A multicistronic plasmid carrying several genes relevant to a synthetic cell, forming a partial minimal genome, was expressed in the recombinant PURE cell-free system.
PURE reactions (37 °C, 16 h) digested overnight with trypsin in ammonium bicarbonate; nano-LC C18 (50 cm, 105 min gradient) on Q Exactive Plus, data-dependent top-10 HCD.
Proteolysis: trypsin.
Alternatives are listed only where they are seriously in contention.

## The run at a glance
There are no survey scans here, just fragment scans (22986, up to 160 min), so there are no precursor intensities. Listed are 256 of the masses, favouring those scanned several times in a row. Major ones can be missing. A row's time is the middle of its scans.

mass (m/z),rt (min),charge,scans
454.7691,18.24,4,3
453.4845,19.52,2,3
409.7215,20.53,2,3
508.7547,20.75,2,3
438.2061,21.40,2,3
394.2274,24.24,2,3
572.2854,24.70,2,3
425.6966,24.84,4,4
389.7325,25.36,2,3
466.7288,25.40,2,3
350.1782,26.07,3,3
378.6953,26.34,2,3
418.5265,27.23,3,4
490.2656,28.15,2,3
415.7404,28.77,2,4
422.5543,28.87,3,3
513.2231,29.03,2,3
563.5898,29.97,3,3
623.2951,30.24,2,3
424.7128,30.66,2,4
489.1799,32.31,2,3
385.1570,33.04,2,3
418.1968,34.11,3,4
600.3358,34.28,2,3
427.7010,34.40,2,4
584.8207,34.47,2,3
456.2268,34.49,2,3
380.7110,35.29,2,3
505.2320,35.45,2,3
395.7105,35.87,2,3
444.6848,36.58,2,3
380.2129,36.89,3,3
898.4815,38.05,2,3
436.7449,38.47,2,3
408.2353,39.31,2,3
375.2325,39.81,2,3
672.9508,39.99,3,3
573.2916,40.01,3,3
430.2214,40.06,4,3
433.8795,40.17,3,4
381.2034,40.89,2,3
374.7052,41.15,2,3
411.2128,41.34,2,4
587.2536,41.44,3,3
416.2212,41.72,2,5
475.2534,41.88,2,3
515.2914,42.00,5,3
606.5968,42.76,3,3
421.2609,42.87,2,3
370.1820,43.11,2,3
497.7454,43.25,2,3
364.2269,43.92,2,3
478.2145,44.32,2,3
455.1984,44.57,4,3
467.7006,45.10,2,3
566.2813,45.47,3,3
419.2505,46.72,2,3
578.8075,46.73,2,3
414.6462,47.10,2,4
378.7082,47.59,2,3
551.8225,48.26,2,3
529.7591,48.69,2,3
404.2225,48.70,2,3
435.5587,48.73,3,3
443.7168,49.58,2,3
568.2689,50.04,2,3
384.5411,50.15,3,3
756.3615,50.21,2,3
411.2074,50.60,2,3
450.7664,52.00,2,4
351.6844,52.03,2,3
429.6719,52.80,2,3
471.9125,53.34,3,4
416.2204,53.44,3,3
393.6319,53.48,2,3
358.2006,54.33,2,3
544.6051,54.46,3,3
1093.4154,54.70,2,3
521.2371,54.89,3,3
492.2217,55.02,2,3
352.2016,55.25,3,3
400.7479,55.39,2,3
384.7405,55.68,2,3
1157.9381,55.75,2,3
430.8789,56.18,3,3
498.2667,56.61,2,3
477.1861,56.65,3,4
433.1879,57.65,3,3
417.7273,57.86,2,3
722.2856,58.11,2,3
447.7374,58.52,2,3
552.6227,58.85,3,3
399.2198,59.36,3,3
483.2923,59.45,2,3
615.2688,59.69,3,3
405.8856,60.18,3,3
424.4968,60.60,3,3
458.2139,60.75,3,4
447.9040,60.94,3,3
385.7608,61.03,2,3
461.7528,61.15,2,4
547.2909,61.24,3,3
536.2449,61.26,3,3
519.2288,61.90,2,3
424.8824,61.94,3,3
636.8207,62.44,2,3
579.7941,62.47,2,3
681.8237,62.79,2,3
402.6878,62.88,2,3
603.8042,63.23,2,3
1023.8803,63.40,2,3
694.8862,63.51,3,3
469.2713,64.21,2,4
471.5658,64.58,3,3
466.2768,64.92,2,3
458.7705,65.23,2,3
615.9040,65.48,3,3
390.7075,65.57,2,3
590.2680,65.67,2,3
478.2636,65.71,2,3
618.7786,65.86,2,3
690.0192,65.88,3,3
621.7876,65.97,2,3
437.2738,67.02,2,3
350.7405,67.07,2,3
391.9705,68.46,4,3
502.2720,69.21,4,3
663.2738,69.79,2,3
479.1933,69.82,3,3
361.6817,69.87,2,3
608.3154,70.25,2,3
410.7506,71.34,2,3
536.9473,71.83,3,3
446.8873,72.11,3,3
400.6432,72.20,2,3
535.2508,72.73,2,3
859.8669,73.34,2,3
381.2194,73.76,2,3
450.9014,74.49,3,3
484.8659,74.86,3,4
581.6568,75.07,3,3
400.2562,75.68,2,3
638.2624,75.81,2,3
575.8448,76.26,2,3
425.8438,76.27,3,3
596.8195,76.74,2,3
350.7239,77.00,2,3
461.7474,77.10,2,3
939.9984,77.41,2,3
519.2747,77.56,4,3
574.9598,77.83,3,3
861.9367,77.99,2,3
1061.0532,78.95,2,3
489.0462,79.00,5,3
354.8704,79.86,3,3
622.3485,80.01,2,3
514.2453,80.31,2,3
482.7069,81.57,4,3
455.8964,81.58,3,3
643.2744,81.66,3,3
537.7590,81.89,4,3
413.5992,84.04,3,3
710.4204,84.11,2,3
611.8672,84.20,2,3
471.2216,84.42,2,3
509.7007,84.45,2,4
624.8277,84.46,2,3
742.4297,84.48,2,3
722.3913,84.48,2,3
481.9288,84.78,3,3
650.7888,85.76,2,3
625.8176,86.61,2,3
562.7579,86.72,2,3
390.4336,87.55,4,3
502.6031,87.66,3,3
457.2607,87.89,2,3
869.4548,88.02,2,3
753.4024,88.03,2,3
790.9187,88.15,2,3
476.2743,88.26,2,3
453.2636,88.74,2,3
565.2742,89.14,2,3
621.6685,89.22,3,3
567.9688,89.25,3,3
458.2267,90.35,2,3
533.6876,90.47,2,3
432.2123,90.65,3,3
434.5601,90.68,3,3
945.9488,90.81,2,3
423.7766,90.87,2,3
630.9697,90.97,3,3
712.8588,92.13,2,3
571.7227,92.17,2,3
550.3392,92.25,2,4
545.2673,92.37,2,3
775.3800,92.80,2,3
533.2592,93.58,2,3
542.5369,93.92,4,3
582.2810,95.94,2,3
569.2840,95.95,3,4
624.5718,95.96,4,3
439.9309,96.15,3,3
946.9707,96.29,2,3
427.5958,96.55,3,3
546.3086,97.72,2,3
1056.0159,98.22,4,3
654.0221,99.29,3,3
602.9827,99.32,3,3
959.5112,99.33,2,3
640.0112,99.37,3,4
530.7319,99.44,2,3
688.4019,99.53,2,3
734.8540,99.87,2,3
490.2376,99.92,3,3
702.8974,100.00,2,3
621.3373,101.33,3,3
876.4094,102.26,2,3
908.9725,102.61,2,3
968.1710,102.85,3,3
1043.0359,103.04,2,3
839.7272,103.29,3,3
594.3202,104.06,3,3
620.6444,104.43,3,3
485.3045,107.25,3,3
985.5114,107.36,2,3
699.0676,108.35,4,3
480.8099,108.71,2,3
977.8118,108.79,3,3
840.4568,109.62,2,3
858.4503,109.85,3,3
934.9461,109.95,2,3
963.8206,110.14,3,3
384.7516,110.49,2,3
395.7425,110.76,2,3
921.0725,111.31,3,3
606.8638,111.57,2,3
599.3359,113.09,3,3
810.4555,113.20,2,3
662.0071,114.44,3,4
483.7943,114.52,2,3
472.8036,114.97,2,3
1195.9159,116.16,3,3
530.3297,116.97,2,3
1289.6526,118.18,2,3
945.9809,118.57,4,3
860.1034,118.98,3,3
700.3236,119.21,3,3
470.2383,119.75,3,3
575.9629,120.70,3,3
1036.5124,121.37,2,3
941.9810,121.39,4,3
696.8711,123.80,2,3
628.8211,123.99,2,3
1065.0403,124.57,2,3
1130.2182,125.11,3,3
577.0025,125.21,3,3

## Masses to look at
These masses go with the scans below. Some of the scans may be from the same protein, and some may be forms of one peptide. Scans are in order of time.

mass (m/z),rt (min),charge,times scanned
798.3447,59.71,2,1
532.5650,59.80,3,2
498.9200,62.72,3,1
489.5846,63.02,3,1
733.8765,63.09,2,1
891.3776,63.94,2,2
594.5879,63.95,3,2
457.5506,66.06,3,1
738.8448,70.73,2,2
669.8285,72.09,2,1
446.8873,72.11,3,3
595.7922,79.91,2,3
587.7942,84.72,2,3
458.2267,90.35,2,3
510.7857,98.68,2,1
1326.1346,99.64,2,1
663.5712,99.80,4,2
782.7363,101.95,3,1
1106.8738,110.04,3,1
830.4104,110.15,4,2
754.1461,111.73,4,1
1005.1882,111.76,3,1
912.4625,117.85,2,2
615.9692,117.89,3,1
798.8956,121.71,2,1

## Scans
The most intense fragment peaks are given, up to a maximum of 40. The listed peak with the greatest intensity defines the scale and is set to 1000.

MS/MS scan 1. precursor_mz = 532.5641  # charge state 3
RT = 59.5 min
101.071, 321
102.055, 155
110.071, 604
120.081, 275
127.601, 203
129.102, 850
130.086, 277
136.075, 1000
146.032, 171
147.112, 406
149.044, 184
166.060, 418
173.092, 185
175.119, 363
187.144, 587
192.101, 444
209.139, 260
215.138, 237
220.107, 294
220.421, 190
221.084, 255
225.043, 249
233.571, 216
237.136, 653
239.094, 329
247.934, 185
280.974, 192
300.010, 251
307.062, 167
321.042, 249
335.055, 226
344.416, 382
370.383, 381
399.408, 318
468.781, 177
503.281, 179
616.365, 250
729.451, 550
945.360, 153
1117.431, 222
Rank 1: YTTITAAQAC(cys)YDR
Est. probability: 0.25
Could also be: n/a
Fragment ions: 175.119 y1 +R, 945.360 y7, 1117.431 y9 +TA, 101.071 Imm-Q, 136.075 Imm-Y

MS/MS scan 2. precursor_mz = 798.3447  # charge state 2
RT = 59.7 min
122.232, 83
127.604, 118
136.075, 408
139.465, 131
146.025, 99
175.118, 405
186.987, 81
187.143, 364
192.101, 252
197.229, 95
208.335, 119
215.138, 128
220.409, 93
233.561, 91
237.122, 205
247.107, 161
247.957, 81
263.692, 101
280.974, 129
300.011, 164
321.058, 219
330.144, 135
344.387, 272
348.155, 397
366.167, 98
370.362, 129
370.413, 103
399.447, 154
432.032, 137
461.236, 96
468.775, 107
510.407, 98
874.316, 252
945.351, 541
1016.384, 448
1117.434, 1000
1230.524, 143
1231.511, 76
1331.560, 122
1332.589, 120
Rank 1: YTTITAAQAC(cys)YDR
Est. probability: 0.70
Could also be: n/a
Fragment ions: 175.118 y1 +R, 874.316 y6, 945.351 y7 +A, 1016.384 y8 +A, 1117.434 y9 +T, 1230.524 y10 +I, 1331.560 y11 +T, 366.167 b3 +YTT, 247.107 b2-H2O, 348.155 b3-H2O, 461.236 b4-H2O, 237.122 a2, 187.143 internal-TI-CO, 215.138 internal-TI, 136.075 Imm-Y

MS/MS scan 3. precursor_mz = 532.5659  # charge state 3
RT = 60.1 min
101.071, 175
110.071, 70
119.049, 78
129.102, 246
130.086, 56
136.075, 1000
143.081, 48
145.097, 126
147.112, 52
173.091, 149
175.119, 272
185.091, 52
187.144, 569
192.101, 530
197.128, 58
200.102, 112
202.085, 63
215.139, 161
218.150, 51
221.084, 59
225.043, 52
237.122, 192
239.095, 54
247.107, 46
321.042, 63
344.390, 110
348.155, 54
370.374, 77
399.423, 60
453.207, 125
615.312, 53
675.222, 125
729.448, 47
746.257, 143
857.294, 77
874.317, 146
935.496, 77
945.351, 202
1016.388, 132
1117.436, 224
Rank 1: YTTITAAQAC(cys)YDR
Est. probability: 0.90
Could also be: n/a
Fragment ions: 175.119 y1 +R, 453.207 y3 +YD, 675.222 y4 +C(cys), 746.257 y5 +A, 874.317 y6 +Q, 945.351 y7 +A, 1016.388 y8 +A, 1117.436 y9 +T, 857.294 y6-NH3, 247.107 b2-H2O, 348.155 b3-H2O, 237.122 a2, 143.081 internal-AA, 145.097 internal-TA-CO, 173.091 internal-TA, 187.144 internal-TI-CO, 197.128 internal-TI-H2O, 200.102 internal-AQ, 215.139 internal-TI, 101.071 Imm-Q, 136.075 Imm-Y

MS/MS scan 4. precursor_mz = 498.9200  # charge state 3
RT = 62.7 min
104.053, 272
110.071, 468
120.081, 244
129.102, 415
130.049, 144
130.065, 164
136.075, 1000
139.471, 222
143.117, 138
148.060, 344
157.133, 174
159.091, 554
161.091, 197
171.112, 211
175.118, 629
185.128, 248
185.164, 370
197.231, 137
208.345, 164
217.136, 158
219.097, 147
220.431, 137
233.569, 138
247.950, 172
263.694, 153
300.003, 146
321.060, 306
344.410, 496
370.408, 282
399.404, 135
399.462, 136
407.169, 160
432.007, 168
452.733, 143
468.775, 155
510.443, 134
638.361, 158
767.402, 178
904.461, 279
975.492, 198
Rank 1: LGYWAHESTFKR
Est. probability: 0.99
Could also be: n/a
Fragment ions: 175.118 y1 +R, 638.361 y5, 767.402 y6 +E, 904.461 y7 +H, 452.733 y7 2+, 975.492 y8 +A, 171.112 b2 +LG, 143.117 a2, 407.169 internal-GYW, 110.071 Imm-H, 120.081 Imm-F, 136.075 Imm-Y, 159.091 Imm-W

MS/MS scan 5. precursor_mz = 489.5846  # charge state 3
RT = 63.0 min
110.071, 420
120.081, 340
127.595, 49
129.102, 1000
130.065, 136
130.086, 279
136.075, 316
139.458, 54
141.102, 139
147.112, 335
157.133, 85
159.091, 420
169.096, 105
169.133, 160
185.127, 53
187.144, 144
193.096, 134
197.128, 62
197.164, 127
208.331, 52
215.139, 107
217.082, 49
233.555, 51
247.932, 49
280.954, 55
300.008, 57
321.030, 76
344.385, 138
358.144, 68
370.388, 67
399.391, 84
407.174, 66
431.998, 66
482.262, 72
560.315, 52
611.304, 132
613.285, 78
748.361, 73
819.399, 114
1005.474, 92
Rank 1: KLGYWAHESTFK
Est. probability: 0.99
Could also be: n/a
Fragment ions: 147.112 y1 +K, 482.262 y4 +STF, 611.304 y5 +E, 748.361 y6 +H, 819.399 y7 +A, 1005.474 y8 +W, 613.285 y10 2+ +GY, 129.102 y1-H2O, 130.086 y1-NH3, 141.102 b3-H2O 2+, 217.082 internal-ES, 407.174 internal-GYW, 110.071 Imm-H, 120.081 Imm-F, 136.075 Imm-Y, 159.091 Imm-W

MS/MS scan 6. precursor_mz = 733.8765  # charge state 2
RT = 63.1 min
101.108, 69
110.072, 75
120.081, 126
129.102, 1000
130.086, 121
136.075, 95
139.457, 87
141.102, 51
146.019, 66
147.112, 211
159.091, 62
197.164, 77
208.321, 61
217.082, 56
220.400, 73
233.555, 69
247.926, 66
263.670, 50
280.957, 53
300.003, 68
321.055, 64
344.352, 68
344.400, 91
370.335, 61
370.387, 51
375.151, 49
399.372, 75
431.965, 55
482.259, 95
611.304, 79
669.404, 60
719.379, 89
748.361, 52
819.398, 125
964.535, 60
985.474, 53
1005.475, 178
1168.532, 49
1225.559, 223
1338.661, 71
The same neutral mass as scan 5, in a different charge state and at about the same time. The peaks in common include that scan's y1, y4, y5, y6, y7 and y8.
Rank 1: KLGYWAHESTFK
Est. probability: 0.99
Could also be: n/a
Fragment ions: 147.112 y1 +K, 482.259 y4 +STF, 611.304 y5 +E, 748.361 y6 +H, 819.398 y7 +A, 1005.475 y8 +W, 1168.532 y9 +Y, 1225.559 y10 +G, 719.379 b6, 985.474 b8 +HE, 129.102 y1-H2O, 130.086 y1-NH3, 101.108 a1, 217.082 internal-ES, 110.072 Imm-H, 120.081 Imm-F, 136.075 Imm-Y, 159.091 Imm-W

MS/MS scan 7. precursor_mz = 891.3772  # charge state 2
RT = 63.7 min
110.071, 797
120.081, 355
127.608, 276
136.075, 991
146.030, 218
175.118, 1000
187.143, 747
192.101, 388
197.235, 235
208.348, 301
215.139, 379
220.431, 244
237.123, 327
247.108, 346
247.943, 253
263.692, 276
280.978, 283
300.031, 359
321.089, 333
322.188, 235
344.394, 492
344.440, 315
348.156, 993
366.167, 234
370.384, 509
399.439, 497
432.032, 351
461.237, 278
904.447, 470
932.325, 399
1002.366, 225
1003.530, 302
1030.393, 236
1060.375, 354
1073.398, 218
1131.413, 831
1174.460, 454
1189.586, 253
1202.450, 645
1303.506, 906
Against scan 3, this peptide measures about 186.06 Da heavier. The peaks in common include scan 3's y1. Shifted by that mass: scan 3's y5 to 932.325, y6 to 1060.375, y7 to 1131.413, y8 to 1202.450, y9 to 1303.506.
Rank 1: YTTITAAQAC(gsh)YDR
Est. probability: 0.75
Could also be: n/a
Fragment ions: 175.118 y1 +R, 932.325 y5, 1060.375 y6 +Q, 1131.413 y7 +A, 1202.450 y8 +A, 1303.506 y9 +T, 366.167 b3 +YTT, 247.108 b2-H2O, 348.156 b3-H2O, 461.237 b4-H2O, 237.123 a2, 187.143 internal-TI-CO, 215.139 internal-TI, 136.075 Imm-Y

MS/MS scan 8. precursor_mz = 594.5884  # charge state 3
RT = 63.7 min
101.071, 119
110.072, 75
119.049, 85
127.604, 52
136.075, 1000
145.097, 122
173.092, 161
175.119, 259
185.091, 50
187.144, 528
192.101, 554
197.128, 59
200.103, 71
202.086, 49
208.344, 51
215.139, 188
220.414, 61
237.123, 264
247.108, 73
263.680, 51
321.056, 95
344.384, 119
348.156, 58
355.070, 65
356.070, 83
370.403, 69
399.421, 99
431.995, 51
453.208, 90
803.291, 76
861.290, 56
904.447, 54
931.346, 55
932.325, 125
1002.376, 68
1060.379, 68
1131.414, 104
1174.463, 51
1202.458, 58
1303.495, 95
Compared with scan 3, this peptide measures about 186.07 Da heavier. Shared peaks include scan 3's y1 and y3. Shifted by that mass: scan 3's y4 to 861.290, y5 to 932.325, y6 to 1060.379, y7 to 1131.414, y8 to 1202.458.
Rank 1: YTTITAAQAC(gsh)YDR
Est. probability: 0.90
Could also be: n/a
Fragment ions: 175.119 y1 +R, 453.208 y3 +YD, 861.290 y4 +C(gsh), 932.325 y5 +A, 1060.379 y6 +Q, 1131.414 y7 +A, 1202.458 y8 +A, 1303.495 y9 +T, 247.108 b2-H2O, 348.156 b3-H2O, 904.447 b9-NH3, 237.123 a2, 145.097 internal-TA-CO, 173.092 internal-TA, 187.144 internal-TI-CO, 197.128 internal-TI-H2O, 200.103 internal-AQ, 215.139 internal-TI, 101.071 Imm-Q, 136.075 Imm-Y

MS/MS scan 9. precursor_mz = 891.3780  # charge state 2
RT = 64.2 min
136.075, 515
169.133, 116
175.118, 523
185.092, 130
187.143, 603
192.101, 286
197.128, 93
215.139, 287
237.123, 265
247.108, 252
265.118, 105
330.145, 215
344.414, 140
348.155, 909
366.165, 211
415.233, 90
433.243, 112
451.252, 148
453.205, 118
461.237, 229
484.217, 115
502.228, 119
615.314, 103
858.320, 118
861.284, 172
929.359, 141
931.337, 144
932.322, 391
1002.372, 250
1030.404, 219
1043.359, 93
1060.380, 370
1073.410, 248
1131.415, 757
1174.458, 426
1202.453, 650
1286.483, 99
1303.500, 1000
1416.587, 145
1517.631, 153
Same neutral mass as scan 8, at another charge and at about the same time. Shared peaks include scan 8's y1, y3, y4, y5, y6, y7, y8 and y9.
Rank 1: YTTITAAQAC(gsh)YDR
Est. probability: 0.90
Could also be: n/a
Fragment ions: 175.118 y1 +R, 453.205 y3 +YD, 861.284 y4 +C(gsh), 932.322 y5 +A, 1060.380 y6 +Q, 1131.415 y7 +A, 1202.453 y8 +A, 1303.500 y9 +T, 1416.587 y10 +I, 1517.631 y11 +T, 265.118 b2 +YT, 366.165 b3 +T, 1043.359 y6-NH3, 1286.483 y9-NH3, 247.108 b2-H2O, 348.155 b3-H2O, 461.237 b4-H2O, 237.123 a2, 187.143 internal-TI-CO, 197.128 internal-TI-H2O, 215.139 internal-TI, 136.075 Imm-Y

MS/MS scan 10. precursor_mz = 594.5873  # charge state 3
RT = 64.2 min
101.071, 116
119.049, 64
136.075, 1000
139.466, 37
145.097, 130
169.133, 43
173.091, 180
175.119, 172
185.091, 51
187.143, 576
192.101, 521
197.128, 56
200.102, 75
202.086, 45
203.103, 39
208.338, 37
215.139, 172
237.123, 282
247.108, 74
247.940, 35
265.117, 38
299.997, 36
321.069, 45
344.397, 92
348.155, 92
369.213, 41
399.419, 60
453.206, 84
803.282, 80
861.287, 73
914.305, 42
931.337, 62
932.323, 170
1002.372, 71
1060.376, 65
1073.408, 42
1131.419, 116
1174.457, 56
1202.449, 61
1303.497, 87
The same neutral mass as scan 9, at another charge and at about the same time. The peaks in common include that scan's y1, y3, y4, y5, y6, y7, y8 and y9.
Rank 1: YTTITAAQAC(gsh)YDR
Est. probability: 0.90
Could also be: n/a
Fragment ions: 175.119 y1 +R, 453.206 y3 +YD, 861.287 y4 +C(gsh), 932.323 y5 +A, 1060.376 y6 +Q, 1131.419 y7 +A, 1202.449 y8 +A, 1303.497 y9 +T, 265.117 b2 +YT, 914.305 y5-H2O, 247.108 b2-H2O, 348.155 b3-H2O, 237.123 a2, 145.097 internal-TA-CO, 173.091 internal-TA, 185.091 internal-TT-H2O, 187.143 internal-TI-CO, 197.128 internal-TI-H2O, 200.102 internal-AQ, 203.103 internal-TT, 215.139 internal-TI, 101.071 Imm-Q, 136.075 Imm-Y

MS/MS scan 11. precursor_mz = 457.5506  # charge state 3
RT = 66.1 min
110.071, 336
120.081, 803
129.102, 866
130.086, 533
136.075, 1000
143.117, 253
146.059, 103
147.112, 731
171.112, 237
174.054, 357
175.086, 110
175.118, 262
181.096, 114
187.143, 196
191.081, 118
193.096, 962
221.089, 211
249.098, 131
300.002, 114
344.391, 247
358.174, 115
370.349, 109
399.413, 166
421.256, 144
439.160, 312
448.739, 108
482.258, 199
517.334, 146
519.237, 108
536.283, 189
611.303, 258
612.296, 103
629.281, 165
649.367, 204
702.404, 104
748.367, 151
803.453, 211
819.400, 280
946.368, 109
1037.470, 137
Relative to scan 5, the neutral mass is about 96.10 Da lighter. Shared peaks include scan 5's y1, y4, y5, y6 and y7.
Rank 1: LGYW(diox)AHESTFK
Est. probability: 0.90
Could also be: n/a
Fragment ions: 147.112 y1 +K, 482.258 y4 +STF, 611.303 y5 +E, 748.367 y6 +H, 819.400 y7 +A, 1037.470 y8 +W(diox), 519.237 y8 2+, 629.281 y10 2+ +GY, 171.112 b2 +LG, 129.102 y1-H2O, 130.086 y1-NH3, 143.117 a2, 439.160 internal-GYW(diox), 110.071 Imm-H, 120.081 Imm-F, 136.075 Imm-Y

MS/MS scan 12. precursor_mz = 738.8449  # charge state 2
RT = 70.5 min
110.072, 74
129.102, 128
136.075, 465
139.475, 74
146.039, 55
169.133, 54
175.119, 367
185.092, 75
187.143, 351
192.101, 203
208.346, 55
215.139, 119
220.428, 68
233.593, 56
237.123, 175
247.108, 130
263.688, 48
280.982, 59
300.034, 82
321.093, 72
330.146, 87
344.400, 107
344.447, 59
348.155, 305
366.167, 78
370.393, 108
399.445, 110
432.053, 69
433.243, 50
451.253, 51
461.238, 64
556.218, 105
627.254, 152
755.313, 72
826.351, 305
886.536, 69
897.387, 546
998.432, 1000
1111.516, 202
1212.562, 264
Relative to scan 3, the neutral mass is about 119.00 Da lighter. Shared peaks include scan 3's y1. Shifted by that mass: that scan's y4 to 556.218, y5 to 627.254, y6 to 755.313, y7 to 826.351, y8 to 897.387.
Rank 1: YTTITAAQACYDR
Est. probability: 0.99
Could also be: n/a
Fragment ions: 175.119 y1 +R, 556.218 y4 +CYD, 627.254 y5 +A, 755.313 y6 +Q, 826.351 y7 +A, 897.387 y8 +A, 998.432 y9 +T, 1111.516 y10 +I, 1212.562 y11 +T, 366.167 b3 +YTT, 247.108 b2-H2O, 348.155 b3-H2O, 461.238 b4-H2O, 237.123 a2, 187.143 internal-TI-CO, 215.139 internal-TI, 136.075 Imm-Y

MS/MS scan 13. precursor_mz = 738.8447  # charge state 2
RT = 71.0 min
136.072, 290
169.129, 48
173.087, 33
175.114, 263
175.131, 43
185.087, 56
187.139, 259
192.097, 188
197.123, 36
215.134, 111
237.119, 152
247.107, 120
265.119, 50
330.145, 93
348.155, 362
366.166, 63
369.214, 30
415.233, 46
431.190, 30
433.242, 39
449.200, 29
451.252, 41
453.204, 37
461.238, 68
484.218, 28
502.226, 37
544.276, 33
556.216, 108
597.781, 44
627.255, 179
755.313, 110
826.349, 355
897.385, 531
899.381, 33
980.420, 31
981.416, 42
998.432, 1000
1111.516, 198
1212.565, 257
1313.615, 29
Same precursor as scan 12. Shared peaks include that scan's y4, y5, y6, y7, y8, y9, y10 and y11.
Rank 1: YTTITAAQACYDR
Est. probability: 0.99
Could also be: n/a
Fragment ions: 453.204 y3 +YDR, 556.216 y4 +C, 627.255 y5 +A, 755.313 y6 +Q, 826.349 y7 +A, 897.385 y8 +A, 449.200 y8 2+, 998.432 y9 +T, 1111.516 y10 +I, 1212.565 y11 +T, 1313.615 y12 +T, 265.119 b2 +YT, 366.166 b3 +T, 980.420 y9-H2O, 981.416 y9-NH3, 597.781 y11-H2O 2+, 247.107 b2-H2O, 348.155 b3-H2O, 461.238 b4-H2O, 237.119 a2

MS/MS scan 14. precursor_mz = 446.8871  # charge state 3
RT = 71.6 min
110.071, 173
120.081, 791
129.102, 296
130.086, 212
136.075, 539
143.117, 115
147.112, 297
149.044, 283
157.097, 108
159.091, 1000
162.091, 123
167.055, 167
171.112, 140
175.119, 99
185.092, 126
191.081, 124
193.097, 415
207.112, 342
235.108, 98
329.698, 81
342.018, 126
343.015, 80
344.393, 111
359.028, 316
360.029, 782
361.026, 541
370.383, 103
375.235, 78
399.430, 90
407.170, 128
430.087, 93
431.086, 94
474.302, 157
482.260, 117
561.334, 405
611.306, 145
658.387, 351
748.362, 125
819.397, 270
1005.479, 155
Relative to scan 11, this peptide measures about 31.99 Da lighter. Recurring here: scan 11's b2, y1, y4, y5, y6 and y7. Moved by the same mass: scan 11's y8 to 1005.479.
Rank 1: LGYWAHESTFK
Est. probability: 0.99
Could also be: n/a
Fragment ions: 147.112 y1 +K, 482.260 y4 +STF, 611.306 y5 +E, 748.362 y6 +H, 819.397 y7 +A, 1005.479 y8 +W, 171.112 b2 +LG, 129.102 y1-H2O, 130.086 y1-NH3, 143.117 a2, 407.170 internal-GYW, 110.071 Imm-H, 120.081 Imm-F, 136.075 Imm-Y, 159.091 Imm-W
Another precursor seems to contribute: FSPSVSLR (2+), giving 175.119 y1, 235.108 b2, 375.235 y3, 474.302 y4, 561.334 y5, 658.387 y6

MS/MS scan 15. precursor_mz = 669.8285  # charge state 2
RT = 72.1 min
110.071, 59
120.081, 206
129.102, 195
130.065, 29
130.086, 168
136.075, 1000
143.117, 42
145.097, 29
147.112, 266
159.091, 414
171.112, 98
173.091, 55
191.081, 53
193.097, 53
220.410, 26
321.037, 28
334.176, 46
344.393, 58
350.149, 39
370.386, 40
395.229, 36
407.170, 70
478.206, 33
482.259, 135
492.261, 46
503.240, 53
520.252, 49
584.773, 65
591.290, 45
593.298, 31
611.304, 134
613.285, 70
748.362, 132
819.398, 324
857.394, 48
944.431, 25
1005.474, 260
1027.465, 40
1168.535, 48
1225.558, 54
The same neutral mass as scan 14, at another charge and at about the same time. Shared peaks include that scan's b2, y1, y4, y5, y6, y7 and y8.
Rank 1: LGYWAHESTFK
Est. probability: 0.99
Could also be: n/a
Fragment ions: 147.112 y1 +K, 395.229 y3 +TF, 482.259 y4 +S, 611.304 y5 +E, 748.362 y6 +H, 819.398 y7 +A, 1005.474 y8 +W, 503.240 y8 2+, 1168.535 y9 +Y, 584.773 y9 2+, 1225.558 y10 +G, 613.285 y10 2+, 171.112 b2 +LG, 334.176 b3 +Y, 520.252 b4 +W, 591.290 b5 +A, 857.394 b7 +HE, 944.431 b8 +S, 129.102 y1-H2O, 130.086 y1-NH3, 593.298 y5-H2O, 1027.465 b9-H2O, 143.117 a2, 492.261 a4, 350.149 internal-YW, 407.170 internal-GYW, 478.206 internal-GYWA, 110.071 Imm-H, 120.081 Imm-F, 136.075 Imm-Y, 159.091 Imm-W

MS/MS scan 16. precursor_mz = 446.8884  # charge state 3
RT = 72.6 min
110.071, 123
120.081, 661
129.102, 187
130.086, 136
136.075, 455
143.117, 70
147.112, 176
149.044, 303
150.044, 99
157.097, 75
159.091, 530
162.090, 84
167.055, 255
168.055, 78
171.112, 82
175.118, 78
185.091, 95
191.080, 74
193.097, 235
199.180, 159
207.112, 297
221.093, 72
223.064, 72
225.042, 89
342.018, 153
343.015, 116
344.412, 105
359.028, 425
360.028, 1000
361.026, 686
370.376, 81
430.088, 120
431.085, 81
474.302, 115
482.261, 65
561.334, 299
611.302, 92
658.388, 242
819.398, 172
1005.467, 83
The same neutral mass as scan 15, in a different charge state. Shared peaks include scan 15's b2, y1, y4, y5, y7 and y8.
Rank 1: LGYWAHESTFK
Est. probability: 0.99
Could also be: n/a
Fragment ions: 147.112 y1 +K, 482.261 y4 +STF, 611.302 y5 +E, 819.398 y7 +AH, 1005.467 y8 +W, 171.112 b2 +LG, 129.102 y1-H2O, 130.086 y1-NH3, 143.117 a2, 110.071 Imm-H, 120.081 Imm-F, 136.075 Imm-Y, 159.091 Imm-W

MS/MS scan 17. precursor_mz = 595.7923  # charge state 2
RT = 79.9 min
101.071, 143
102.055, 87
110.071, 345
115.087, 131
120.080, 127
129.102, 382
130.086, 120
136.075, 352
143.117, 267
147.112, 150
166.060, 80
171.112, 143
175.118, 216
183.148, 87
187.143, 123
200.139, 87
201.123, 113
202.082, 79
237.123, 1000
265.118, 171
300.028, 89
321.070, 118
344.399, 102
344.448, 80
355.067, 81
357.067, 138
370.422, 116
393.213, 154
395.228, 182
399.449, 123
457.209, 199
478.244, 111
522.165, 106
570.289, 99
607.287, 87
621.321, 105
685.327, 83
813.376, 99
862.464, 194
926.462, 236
Rank 1: TYIQDIYM(ox)K
Est. probability: 0.99
Could also be: n/a
Fragment ions: 147.112 y1 +K, 457.209 y3 +YM(ox), 570.289 y4 +I, 685.327 y5 +D, 813.376 y6 +Q, 926.462 y7 +I, 265.118 b2 +TY, 129.102 y1-H2O, 130.086 y1-NH3, 393.213 y3-CH4SO, 621.321 y5-CH4SO, 862.464 y7-CH4SO, 237.123 a2, 101.071 Imm-Q, 136.075 Imm-Y

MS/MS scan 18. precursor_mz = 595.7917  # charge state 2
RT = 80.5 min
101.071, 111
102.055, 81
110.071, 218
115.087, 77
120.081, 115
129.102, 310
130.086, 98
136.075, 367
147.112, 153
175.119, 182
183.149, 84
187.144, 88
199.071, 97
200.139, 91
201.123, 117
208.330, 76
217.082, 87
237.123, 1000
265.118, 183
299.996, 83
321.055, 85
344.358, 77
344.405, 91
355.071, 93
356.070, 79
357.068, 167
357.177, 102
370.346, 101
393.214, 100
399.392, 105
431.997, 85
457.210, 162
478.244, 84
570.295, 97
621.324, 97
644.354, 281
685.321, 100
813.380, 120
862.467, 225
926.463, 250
The same precursor as scan 17. The peaks in common include that scan's b2, y1, y3, y4, y5, y6 and y7.
Rank 1: TYIQDIYM(ox)K
Est. probability: 0.99
Could also be: n/a
Fragment ions: 147.112 y1 +K, 457.210 y3 +YM(ox), 570.295 y4 +I, 685.321 y5 +D, 813.380 y6 +Q, 926.463 y7 +I, 265.118 b2 +TY, 129.102 y1-H2O, 130.086 y1-NH3, 393.214 y3-CH4SO, 621.324 y5-CH4SO, 862.467 y7-CH4SO, 237.123 a2, 357.177 internal-IQD, 101.071 Imm-Q, 136.075 Imm-Y

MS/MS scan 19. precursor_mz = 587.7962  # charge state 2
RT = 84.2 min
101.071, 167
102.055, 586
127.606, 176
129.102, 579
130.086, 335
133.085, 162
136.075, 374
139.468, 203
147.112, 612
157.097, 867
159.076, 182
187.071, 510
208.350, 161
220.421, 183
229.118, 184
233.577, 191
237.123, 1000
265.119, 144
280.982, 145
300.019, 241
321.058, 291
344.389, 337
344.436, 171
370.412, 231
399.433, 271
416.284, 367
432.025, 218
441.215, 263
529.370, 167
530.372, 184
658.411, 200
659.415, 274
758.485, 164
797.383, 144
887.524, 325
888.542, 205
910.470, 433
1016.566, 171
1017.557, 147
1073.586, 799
Relative to scan 18, this peptide measures about 15.99 Da lighter. The peaks in common include that scan's b2 and y1. Shifted by that mass: that scan's y3 to 441.215, y6 to 797.383, y7 to 910.470.
Rank 1: TYIQDIYMK
Est. probability: 0.99
Could also be: n/a
Fragment ions: 147.112 y1 +K, 441.215 y3 +YM, 797.383 y6 +QDI, 910.470 y7 +I, 265.119 b2 +TY, 129.102 y1-H2O, 130.086 y1-NH3, 237.123 a2, 101.071 Imm-Q, 136.075 Imm-Y

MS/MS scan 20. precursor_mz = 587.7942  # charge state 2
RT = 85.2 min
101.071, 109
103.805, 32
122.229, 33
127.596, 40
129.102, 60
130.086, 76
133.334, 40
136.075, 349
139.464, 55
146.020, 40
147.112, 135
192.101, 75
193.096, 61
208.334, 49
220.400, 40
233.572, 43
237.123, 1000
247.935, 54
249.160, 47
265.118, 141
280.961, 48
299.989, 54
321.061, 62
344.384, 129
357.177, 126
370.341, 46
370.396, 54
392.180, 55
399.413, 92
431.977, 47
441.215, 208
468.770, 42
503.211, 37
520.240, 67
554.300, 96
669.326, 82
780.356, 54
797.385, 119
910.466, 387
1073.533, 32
The same precursor as scan 19. Recurring here: scan 19's b2, y1, y3, y6 and y7.
Rank 1: TYIQDIYMK
Est. probability: 0.99
Could also be: n/a
Fragment ions: 147.112 y1 +K, 441.215 y3 +YM, 554.300 y4 +I, 669.326 y5 +D, 797.385 y6 +Q, 910.466 y7 +I, 1073.533 y8 +Y, 265.118 b2 +TY, 129.102 y1-H2O, 130.086 y1-NH3, 780.356 y6-NH3, 237.123 a2, 357.177 internal-IQD, 392.180 internal-DIY, 520.240 internal-YIQD, 101.071 Imm-Q, 136.075 Imm-Y

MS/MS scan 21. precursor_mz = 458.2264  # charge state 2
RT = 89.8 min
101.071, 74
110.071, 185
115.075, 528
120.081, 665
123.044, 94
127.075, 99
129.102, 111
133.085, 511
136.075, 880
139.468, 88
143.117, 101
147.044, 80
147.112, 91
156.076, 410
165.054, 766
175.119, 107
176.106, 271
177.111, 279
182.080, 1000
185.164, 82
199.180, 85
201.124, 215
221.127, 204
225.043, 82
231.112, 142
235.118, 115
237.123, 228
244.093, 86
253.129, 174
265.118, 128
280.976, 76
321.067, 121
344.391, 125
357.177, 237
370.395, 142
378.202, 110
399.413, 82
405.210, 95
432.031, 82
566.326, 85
Rank 1: TYIQDIY
Est. probability: 0.80
Could also be: n/a
Fragment ions: 182.080 y1 +Y, 265.118 b2 +TY, 378.202 b3 +I, 237.123 a2, 357.177 internal-IQD, 405.210 internal-YIQ, 101.071 Imm-Q, 136.075 Imm-Y

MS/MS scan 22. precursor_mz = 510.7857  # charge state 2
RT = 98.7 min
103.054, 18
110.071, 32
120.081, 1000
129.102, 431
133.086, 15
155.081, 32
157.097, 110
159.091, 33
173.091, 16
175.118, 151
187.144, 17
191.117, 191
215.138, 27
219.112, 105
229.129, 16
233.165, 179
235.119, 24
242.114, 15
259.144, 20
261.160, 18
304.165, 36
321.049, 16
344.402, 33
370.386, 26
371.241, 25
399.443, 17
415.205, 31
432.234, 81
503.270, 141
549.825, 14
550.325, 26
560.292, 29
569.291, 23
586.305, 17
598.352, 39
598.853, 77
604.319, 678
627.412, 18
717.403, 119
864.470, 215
Rank 1: GVFITAWAR
Est. probability: 0.99
Could also be: n/a
Fragment ions: 175.118 y1 +R, 432.234 y3 +WA, 503.270 y4 +A, 604.319 y5 +T, 717.403 y6 +I, 864.470 y7 +F, 157.097 b2 +GV, 304.165 b3 +F, 229.129 y2-NH3, 415.205 y3-NH3, 586.305 y5-H2O, 129.102 a2, 155.081 internal-TA-H2O, 173.091 internal-TA, 187.144 internal-IT-CO, 215.138 internal-IT, 233.165 internal-FI-CO, 261.160 internal-FI, 120.081 Imm-F, 159.091 Imm-W

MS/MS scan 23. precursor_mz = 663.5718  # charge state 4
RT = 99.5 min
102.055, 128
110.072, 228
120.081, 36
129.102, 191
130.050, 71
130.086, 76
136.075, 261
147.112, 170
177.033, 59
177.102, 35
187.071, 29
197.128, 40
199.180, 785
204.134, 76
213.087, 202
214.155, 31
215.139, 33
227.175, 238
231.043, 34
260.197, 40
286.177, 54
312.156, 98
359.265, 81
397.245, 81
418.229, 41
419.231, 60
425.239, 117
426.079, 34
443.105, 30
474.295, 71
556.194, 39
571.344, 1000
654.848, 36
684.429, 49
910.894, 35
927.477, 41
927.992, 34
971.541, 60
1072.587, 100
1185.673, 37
Rank 1: IIYC(gsh)DTDSIHLTGTEIPDVIK
Est. probability: 0.85
Could also be: n/a
Fragment ions: 147.112 y1 +K, 260.197 y2 +I, 359.265 y3 +V, 474.295 y4 +D, 571.344 y5 +P, 286.177 y5 2+, 684.429 y6 +I, 971.541 y9 +GTE, 1072.587 y10 +T, 1185.673 y11 +L, 927.477 y17 2+, 227.175 b2 +II, 129.102 y1-H2O, 130.086 y1-NH3, 910.894 b14-H2O 2+, 199.180 a2, 197.128 internal-LT-H2O, 213.087 internal-PD, 215.139 internal-LT, 312.156 internal-PDV, 425.239 internal-IPDV, 102.055 Imm-E, 110.072 Imm-H, 136.075 Imm-Y

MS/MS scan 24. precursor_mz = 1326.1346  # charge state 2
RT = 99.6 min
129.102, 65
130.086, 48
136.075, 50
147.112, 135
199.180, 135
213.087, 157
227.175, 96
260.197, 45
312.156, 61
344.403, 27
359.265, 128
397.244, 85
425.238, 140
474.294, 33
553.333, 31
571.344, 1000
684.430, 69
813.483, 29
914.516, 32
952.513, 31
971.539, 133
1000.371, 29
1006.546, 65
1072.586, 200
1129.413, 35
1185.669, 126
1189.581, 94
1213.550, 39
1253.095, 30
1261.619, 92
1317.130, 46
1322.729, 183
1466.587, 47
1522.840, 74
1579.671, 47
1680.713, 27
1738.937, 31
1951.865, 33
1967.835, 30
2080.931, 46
Same neutral mass as scan 23, at another charge and at about the same time. The peaks in common include that scan's y2, y3, y4, y5, y6, y9, y10 and y11.
Rank 1: IIYC(gsh)DTDSIHLTGTEIPDVIK
Est. probability: 0.85
Could also be: n/a
Fragment ions: 147.112 y1 +K, 260.197 y2 +I, 359.265 y3 +V, 474.294 y4 +D, 571.344 y5 +P, 684.430 y6 +I, 914.516 y8 +TE, 971.539 y9 +G, 1072.586 y10 +T, 1185.669 y11 +L, 1322.729 y12 +H, 1522.840 y14 +SI, 1738.937 y16 +TD, 227.175 b2 +II, 1129.413 b7, 1466.587 b10 +SIH, 1579.671 b11 +L, 1680.713 b12 +T, 1967.835 b15 +GTE, 2080.931 b16 +I, 1253.095 b20 2+, 129.102 y1-H2O, 130.086 y1-NH3, 553.333 y5-H2O, 199.180 a2, 1317.130 precursor-H2O 2+, 213.087 internal-PD, 312.156 internal-PDV, 425.238 internal-IPDV, 136.075 Imm-Y

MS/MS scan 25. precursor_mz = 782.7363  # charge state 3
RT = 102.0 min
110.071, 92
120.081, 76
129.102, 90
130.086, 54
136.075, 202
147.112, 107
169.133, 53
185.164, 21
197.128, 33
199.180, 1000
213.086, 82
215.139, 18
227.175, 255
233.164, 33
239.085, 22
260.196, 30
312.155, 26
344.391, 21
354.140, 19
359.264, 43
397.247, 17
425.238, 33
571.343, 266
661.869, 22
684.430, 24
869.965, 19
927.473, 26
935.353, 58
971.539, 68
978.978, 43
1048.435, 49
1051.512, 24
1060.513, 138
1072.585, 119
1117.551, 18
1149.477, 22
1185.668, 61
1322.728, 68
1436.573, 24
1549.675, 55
Relative to scan 24, the neutral mass is about 305.07 Da lighter. The peaks in common include scan 24's y2, y3, y5, y6, y9, y10, y11 and y12.
Rank 1: IIYCDTDSIHLTGTEIPDVIK
Est. probability: 0.99
Could also be: n/a
Fragment ions: 147.112 y1 +K, 260.196 y2 +I, 359.264 y3 +V, 571.343 y5 +PD, 684.430 y6 +I, 971.539 y9 +GTE, 1072.585 y10 +T, 1185.668 y11 +L, 1322.728 y12 +H, 661.869 y12 2+, 869.965 y16 2+, 927.473 y17 2+ +D, 978.978 y18 2+ +C, 1060.513 y19 2+ +Y, 227.175 b2 +II, 129.102 y1-H2O, 130.086 y1-NH3, 1051.512 y19-H2O 2+, 199.180 a2, 197.128 internal-LT-H2O, 213.086 internal-PD, 215.139 internal-LT, 312.155 internal-PDV, 425.238 internal-IPDV, 110.071 Imm-H, 136.075 Imm-Y

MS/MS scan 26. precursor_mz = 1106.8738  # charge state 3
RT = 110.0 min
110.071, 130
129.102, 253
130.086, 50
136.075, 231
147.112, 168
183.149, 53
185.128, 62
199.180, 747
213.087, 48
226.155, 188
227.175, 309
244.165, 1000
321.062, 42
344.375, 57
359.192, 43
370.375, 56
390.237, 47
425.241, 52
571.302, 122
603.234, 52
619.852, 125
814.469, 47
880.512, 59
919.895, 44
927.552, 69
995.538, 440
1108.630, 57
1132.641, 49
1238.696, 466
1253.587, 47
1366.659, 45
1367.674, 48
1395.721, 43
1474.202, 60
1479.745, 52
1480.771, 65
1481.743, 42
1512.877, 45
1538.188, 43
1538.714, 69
Rank 1: IIYC(gsh)DTDSIHLTGTEIPDVIKDIVDPK
Est. probability: 0.35
Could also be: n/a
Fragment ions: 147.112 y1 +K, 244.165 y2 +P, 359.192 y3 +D, 814.469 y7, 927.552 y8 +I, 1238.696 y11 +PDV, 619.852 y11 2+, 995.538 y18 2+, 227.175 b2 +II, 390.237 b3 +Y, 919.895 b14 2+, 129.102 y1-H2O, 130.086 y1-NH3, 226.155 y2-H2O, 1538.188 y25-NH3 2+, 199.180 a2, 213.087 internal-PD, 425.241 internal-IPDV, 110.071 Imm-H, 136.075 Imm-Y

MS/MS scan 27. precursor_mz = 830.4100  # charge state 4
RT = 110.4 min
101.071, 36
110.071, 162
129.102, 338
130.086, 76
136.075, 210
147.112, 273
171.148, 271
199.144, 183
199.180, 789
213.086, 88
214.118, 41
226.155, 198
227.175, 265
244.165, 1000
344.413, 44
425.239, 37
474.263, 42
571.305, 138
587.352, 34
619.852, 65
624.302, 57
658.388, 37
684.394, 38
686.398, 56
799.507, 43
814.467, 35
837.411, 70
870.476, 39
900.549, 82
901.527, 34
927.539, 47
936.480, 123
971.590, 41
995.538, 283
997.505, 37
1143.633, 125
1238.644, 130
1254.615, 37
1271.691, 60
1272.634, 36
Rank 1: IIYC(gsh)DTDSIHLTGTEIPDVIKDIVDPK
Est. probability: 0.35
Could also be: n/a
Fragment ions: 147.112 y1 +K, 244.165 y2 +P, 814.467 y7, 927.539 y8 +I, 619.852 y11 2+ +PDV, 870.476 y16 2+, 995.538 y18 2+ +HL, 227.175 b2 +II, 129.102 y1-H2O, 130.086 y1-NH3, 226.155 y2-H2O, 199.180 a2, 213.086 internal-PD, 425.239 internal-IPDV, 110.071 Imm-H, 136.075 Imm-Y

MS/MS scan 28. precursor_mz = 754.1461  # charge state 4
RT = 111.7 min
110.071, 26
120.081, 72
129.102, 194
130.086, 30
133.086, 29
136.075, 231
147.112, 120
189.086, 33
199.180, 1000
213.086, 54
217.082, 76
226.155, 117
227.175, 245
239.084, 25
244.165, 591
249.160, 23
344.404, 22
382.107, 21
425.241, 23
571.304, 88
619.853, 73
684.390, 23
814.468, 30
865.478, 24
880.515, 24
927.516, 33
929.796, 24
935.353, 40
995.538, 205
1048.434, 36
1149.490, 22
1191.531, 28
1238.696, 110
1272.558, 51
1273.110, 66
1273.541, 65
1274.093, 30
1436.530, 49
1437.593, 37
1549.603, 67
Relative to scan 25, the neutral mass is about 667.37 Da heavier. The peaks in common include scan 25's b2 and y1. Shifted by that mass, divided by the ion's charge: scan 25's y5 to 1238.696 (y11 here), y12 2+ to 995.538 (y18 2+ here).
Rank 1: IIYCDTDSIHLTGTEIPDVIKDIVDPK
Est. probability: 0.60
Could also be: n/a
Fragment ions: 147.112 y1 +K, 244.165 y2 +P, 814.468 y7, 1238.696 y11, 619.853 y11 2+, 995.538 y18 2+, 929.796 y25 3+, 227.175 b2 +II, 129.102 y1-H2O, 130.086 y1-NH3, 226.155 y2-H2O, 199.180 a2, 189.086 internal-DT-CO, 213.086 internal-PD, 217.082 internal-DT, 382.107 internal-YCD, 425.241 internal-IPDV, 110.071 Imm-H, 136.075 Imm-Y

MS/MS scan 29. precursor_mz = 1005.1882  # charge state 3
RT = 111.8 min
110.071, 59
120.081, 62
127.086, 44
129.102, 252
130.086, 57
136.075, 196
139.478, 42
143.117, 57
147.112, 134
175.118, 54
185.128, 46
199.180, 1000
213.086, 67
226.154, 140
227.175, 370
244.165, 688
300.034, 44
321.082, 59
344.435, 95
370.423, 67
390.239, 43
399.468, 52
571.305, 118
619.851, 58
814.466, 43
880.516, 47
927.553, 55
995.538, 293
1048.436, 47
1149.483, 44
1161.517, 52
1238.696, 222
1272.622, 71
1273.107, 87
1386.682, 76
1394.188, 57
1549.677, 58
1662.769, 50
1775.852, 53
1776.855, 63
Relative to scan 25, the neutral mass is about 667.36 Da heavier. Shared peaks include that scan's b2 and y1. Shifted by that mass, divided by the ion's charge: that scan's y2 to 927.553 (y8 here), y5 to 1238.696 (y11 here), y12 2+ to 995.538 (y18 2+ here), y19 2+ to 1394.188 (y25 2+ here).
Rank 1: IIYCDTDSIHLTGTEIPDVIKDIVDPK
Est. probability: 0.90
Could also be: n/a
Fragment ions: 147.112 y1 +K, 244.165 y2 +P, 814.466 y7, 927.553 y8 +I, 1238.696 y11 +PDV, 619.851 y11 2+, 995.538 y18 2+, 1394.188 y25 2+, 227.175 b2 +II, 390.239 b3 +Y, 1161.517 b10, 1662.769 b15, 1775.852 b16 +I, 129.102 y1-H2O, 130.086 y1-NH3, 226.154 y2-H2O, 199.180 a2, 213.086 internal-PD, 110.071 Imm-H, 136.075 Imm-Y, 1776.855 b16 isotope

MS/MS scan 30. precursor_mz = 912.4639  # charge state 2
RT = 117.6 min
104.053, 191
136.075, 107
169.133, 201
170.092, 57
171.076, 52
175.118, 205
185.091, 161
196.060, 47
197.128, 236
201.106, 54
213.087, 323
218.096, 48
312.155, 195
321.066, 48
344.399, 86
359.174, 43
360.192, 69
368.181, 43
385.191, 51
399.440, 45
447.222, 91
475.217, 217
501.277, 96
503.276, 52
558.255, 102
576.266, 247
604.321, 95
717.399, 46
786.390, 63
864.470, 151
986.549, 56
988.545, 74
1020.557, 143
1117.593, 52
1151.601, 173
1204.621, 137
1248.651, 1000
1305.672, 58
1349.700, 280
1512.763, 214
Relative to scan 22, the neutral mass is about 803.36 Da heavier. The peaks in common include scan 22's y1, y4, y5, y6 and y7.
Rank 1: DPVYTPMGVFITAWAR
Est. probability: 0.99
Could also be: n/a
Fragment ions: 175.118 y1 +R, 503.276 y4 +AWA, 604.321 y5 +T, 717.399 y6 +I, 864.470 y7 +F, 1020.557 y9 +GV, 1151.601 y10 +M, 1248.651 y11 +P, 1349.700 y12 +T, 1512.763 y13 +Y, 213.087 b2 +DP, 312.155 b3 +V, 475.217 b4 +Y, 576.266 b5 +T, 558.255 b5-H2O, 185.091 a2, 447.222 a4, 169.133 internal-PV-CO, 197.128 internal-PV, 360.192 internal-PVY, 385.191 internal-PMGV, 104.053 Imm-M, 136.075 Imm-Y

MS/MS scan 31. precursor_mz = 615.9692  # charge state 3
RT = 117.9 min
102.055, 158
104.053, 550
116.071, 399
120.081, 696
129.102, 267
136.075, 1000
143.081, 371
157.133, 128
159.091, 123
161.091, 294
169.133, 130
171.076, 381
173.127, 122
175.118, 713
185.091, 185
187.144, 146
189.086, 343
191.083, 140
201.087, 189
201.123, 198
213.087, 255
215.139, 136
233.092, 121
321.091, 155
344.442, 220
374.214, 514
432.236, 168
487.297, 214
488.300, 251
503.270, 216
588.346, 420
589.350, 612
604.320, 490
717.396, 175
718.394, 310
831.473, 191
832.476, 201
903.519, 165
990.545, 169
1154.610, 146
Rank 1: DPVYTPMGVFITAWAR, carrying a sodium ion in place of a proton (+21.982 Da) at an undetermined site
Est. probability: 0.40
Could also be: n/a
Fragment ions: 175.118 y1 +R, 432.236 y3 +WA, 503.270 y4 +A, 604.320 y5 +T, 717.396 y6 +I, 104.053 Imm-M, 120.081 Imm-F, 136.075 Imm-Y, 159.091 Imm-W

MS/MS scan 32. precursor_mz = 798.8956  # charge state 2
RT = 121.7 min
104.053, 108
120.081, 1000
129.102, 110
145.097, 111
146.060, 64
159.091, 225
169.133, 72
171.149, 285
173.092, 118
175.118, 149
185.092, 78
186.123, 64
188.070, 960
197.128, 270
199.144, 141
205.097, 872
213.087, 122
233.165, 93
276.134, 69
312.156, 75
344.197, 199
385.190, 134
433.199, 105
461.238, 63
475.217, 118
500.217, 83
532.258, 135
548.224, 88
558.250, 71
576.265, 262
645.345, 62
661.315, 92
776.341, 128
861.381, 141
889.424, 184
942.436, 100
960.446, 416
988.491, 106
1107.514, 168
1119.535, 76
Compared with scan 30, this peptide measures about 227.14 Da lighter. The peaks in common include scan 30's b2, b3, b4 and b5. Shifted by that mass: scan 30's y4 to 276.134 (y2 here).
Rank 1: DPVYTPMGVFITAW
Est. probability: 0.99
Could also be: n/a
Fragment ions: 205.097 y1 +W, 276.134 y2 +A, 213.087 b2 +DP, 312.156 b3 +V, 475.217 b4 +Y, 576.265 b5 +T, 861.381 b8 +PMG, 960.446 b9 +V, 1107.514 b10 +F, 558.250 b5-H2O, 942.436 b9-H2O, 185.092 a2, 145.097 internal-TA-CO, 169.133 internal-PV-CO, 173.092 internal-TA, 197.128 internal-PV, 385.190 internal-PMGV, 461.238 internal-PVYT, 532.258 internal-PMGVF, 645.345 internal-PMGVFI, 104.053 Imm-M, 120.081 Imm-F, 159.091 Imm-W

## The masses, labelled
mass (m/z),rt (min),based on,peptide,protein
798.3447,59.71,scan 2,YTTITAAQAC(cys)YDR (uncertain),"DNA polymerase (P03680), if the peptide is right"
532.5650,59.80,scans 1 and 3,YTTITAAQAC(cys)YDR,DNA polymerase (P03680)
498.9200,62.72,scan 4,LGYWAHESTFKR,DNA polymerase (P03680)
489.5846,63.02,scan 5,KLGYWAHESTFK,DNA polymerase (P03680)
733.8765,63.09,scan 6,KLGYWAHESTFK,DNA polymerase (P03680)
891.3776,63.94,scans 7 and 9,YTTITAAQAC(gsh)YDR,DNA polymerase (P03680)
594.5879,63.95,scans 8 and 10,YTTITAAQAC(gsh)YDR,DNA polymerase (P03680)
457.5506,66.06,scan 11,LGYW(diox)AHESTFK,DNA polymerase (P03680)
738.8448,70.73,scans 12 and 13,YTTITAAQACYDR,DNA polymerase (P03680)
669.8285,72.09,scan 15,LGYWAHESTFK,DNA polymerase (P03680)
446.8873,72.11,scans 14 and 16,LGYWAHESTFK,DNA polymerase (P03680)
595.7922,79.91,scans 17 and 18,TYIQDIYM(ox)K,DNA polymerase (P03680)
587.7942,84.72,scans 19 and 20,TYIQDIYMK,DNA polymerase (P03680)
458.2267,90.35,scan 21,TYIQDIY (uncertain),"DNA polymerase (P03680), if the peptide is right"
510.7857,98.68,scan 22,GVFITAWAR,DNA polymerase (P03680)
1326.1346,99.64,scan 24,IIYC(gsh)DTDSIHLTGTEIPDVIK,DNA polymerase (P03680)
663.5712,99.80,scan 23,IIYC(gsh)DTDSIHLTGTEIPDVIK,DNA polymerase (P03680)
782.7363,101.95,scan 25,IIYCDTDSIHLTGTEIPDVIK,DNA polymerase (P03680)
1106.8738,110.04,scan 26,IIYC(gsh)DTDSIHLTGTEIPDVIKDIVDPK (only a guess),"DNA polymerase (P03680), if the peptide is right"
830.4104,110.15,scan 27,IIYC(gsh)DTDSIHLTGTEIPDVIKDIVDPK (only a guess),"DNA polymerase (P03680), if the peptide is right"
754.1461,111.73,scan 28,IIYCDTDSIHLTGTEIPDVIKDIVDPK (uncertain),"DNA polymerase (P03680), if the peptide is right"
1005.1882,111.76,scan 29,IIYCDTDSIHLTGTEIPDVIKDIVDPK,DNA polymerase (P03680)
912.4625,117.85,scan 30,DPVYTPMGVFITAWAR,DNA polymerase (P03680)
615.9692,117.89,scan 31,DPVYTPMGVFITAWAR + a sodium ion in place of a proton (+21.982 Da) (site open) (only a guess),"DNA polymerase (P03680), if the peptide is right"
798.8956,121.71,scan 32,DPVYTPMGVFITAW,DNA polymerase (P03680)

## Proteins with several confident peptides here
- Scans 3, 4, 5, 6, 8, 9, 10, 11, 12, 13, 14, 15, 16, 17, 18, 19, 20, 22, 23, 24, 25, 29, 30 and 32: 10 peptides of DNA polymerase (2, P03680, Bacillus phage phi29). These scans cover residues 423-491 and 499-507 of its 575 residues. Scans 1, 2, 7, 21, 26, 27, 28 and 31 may belong here too.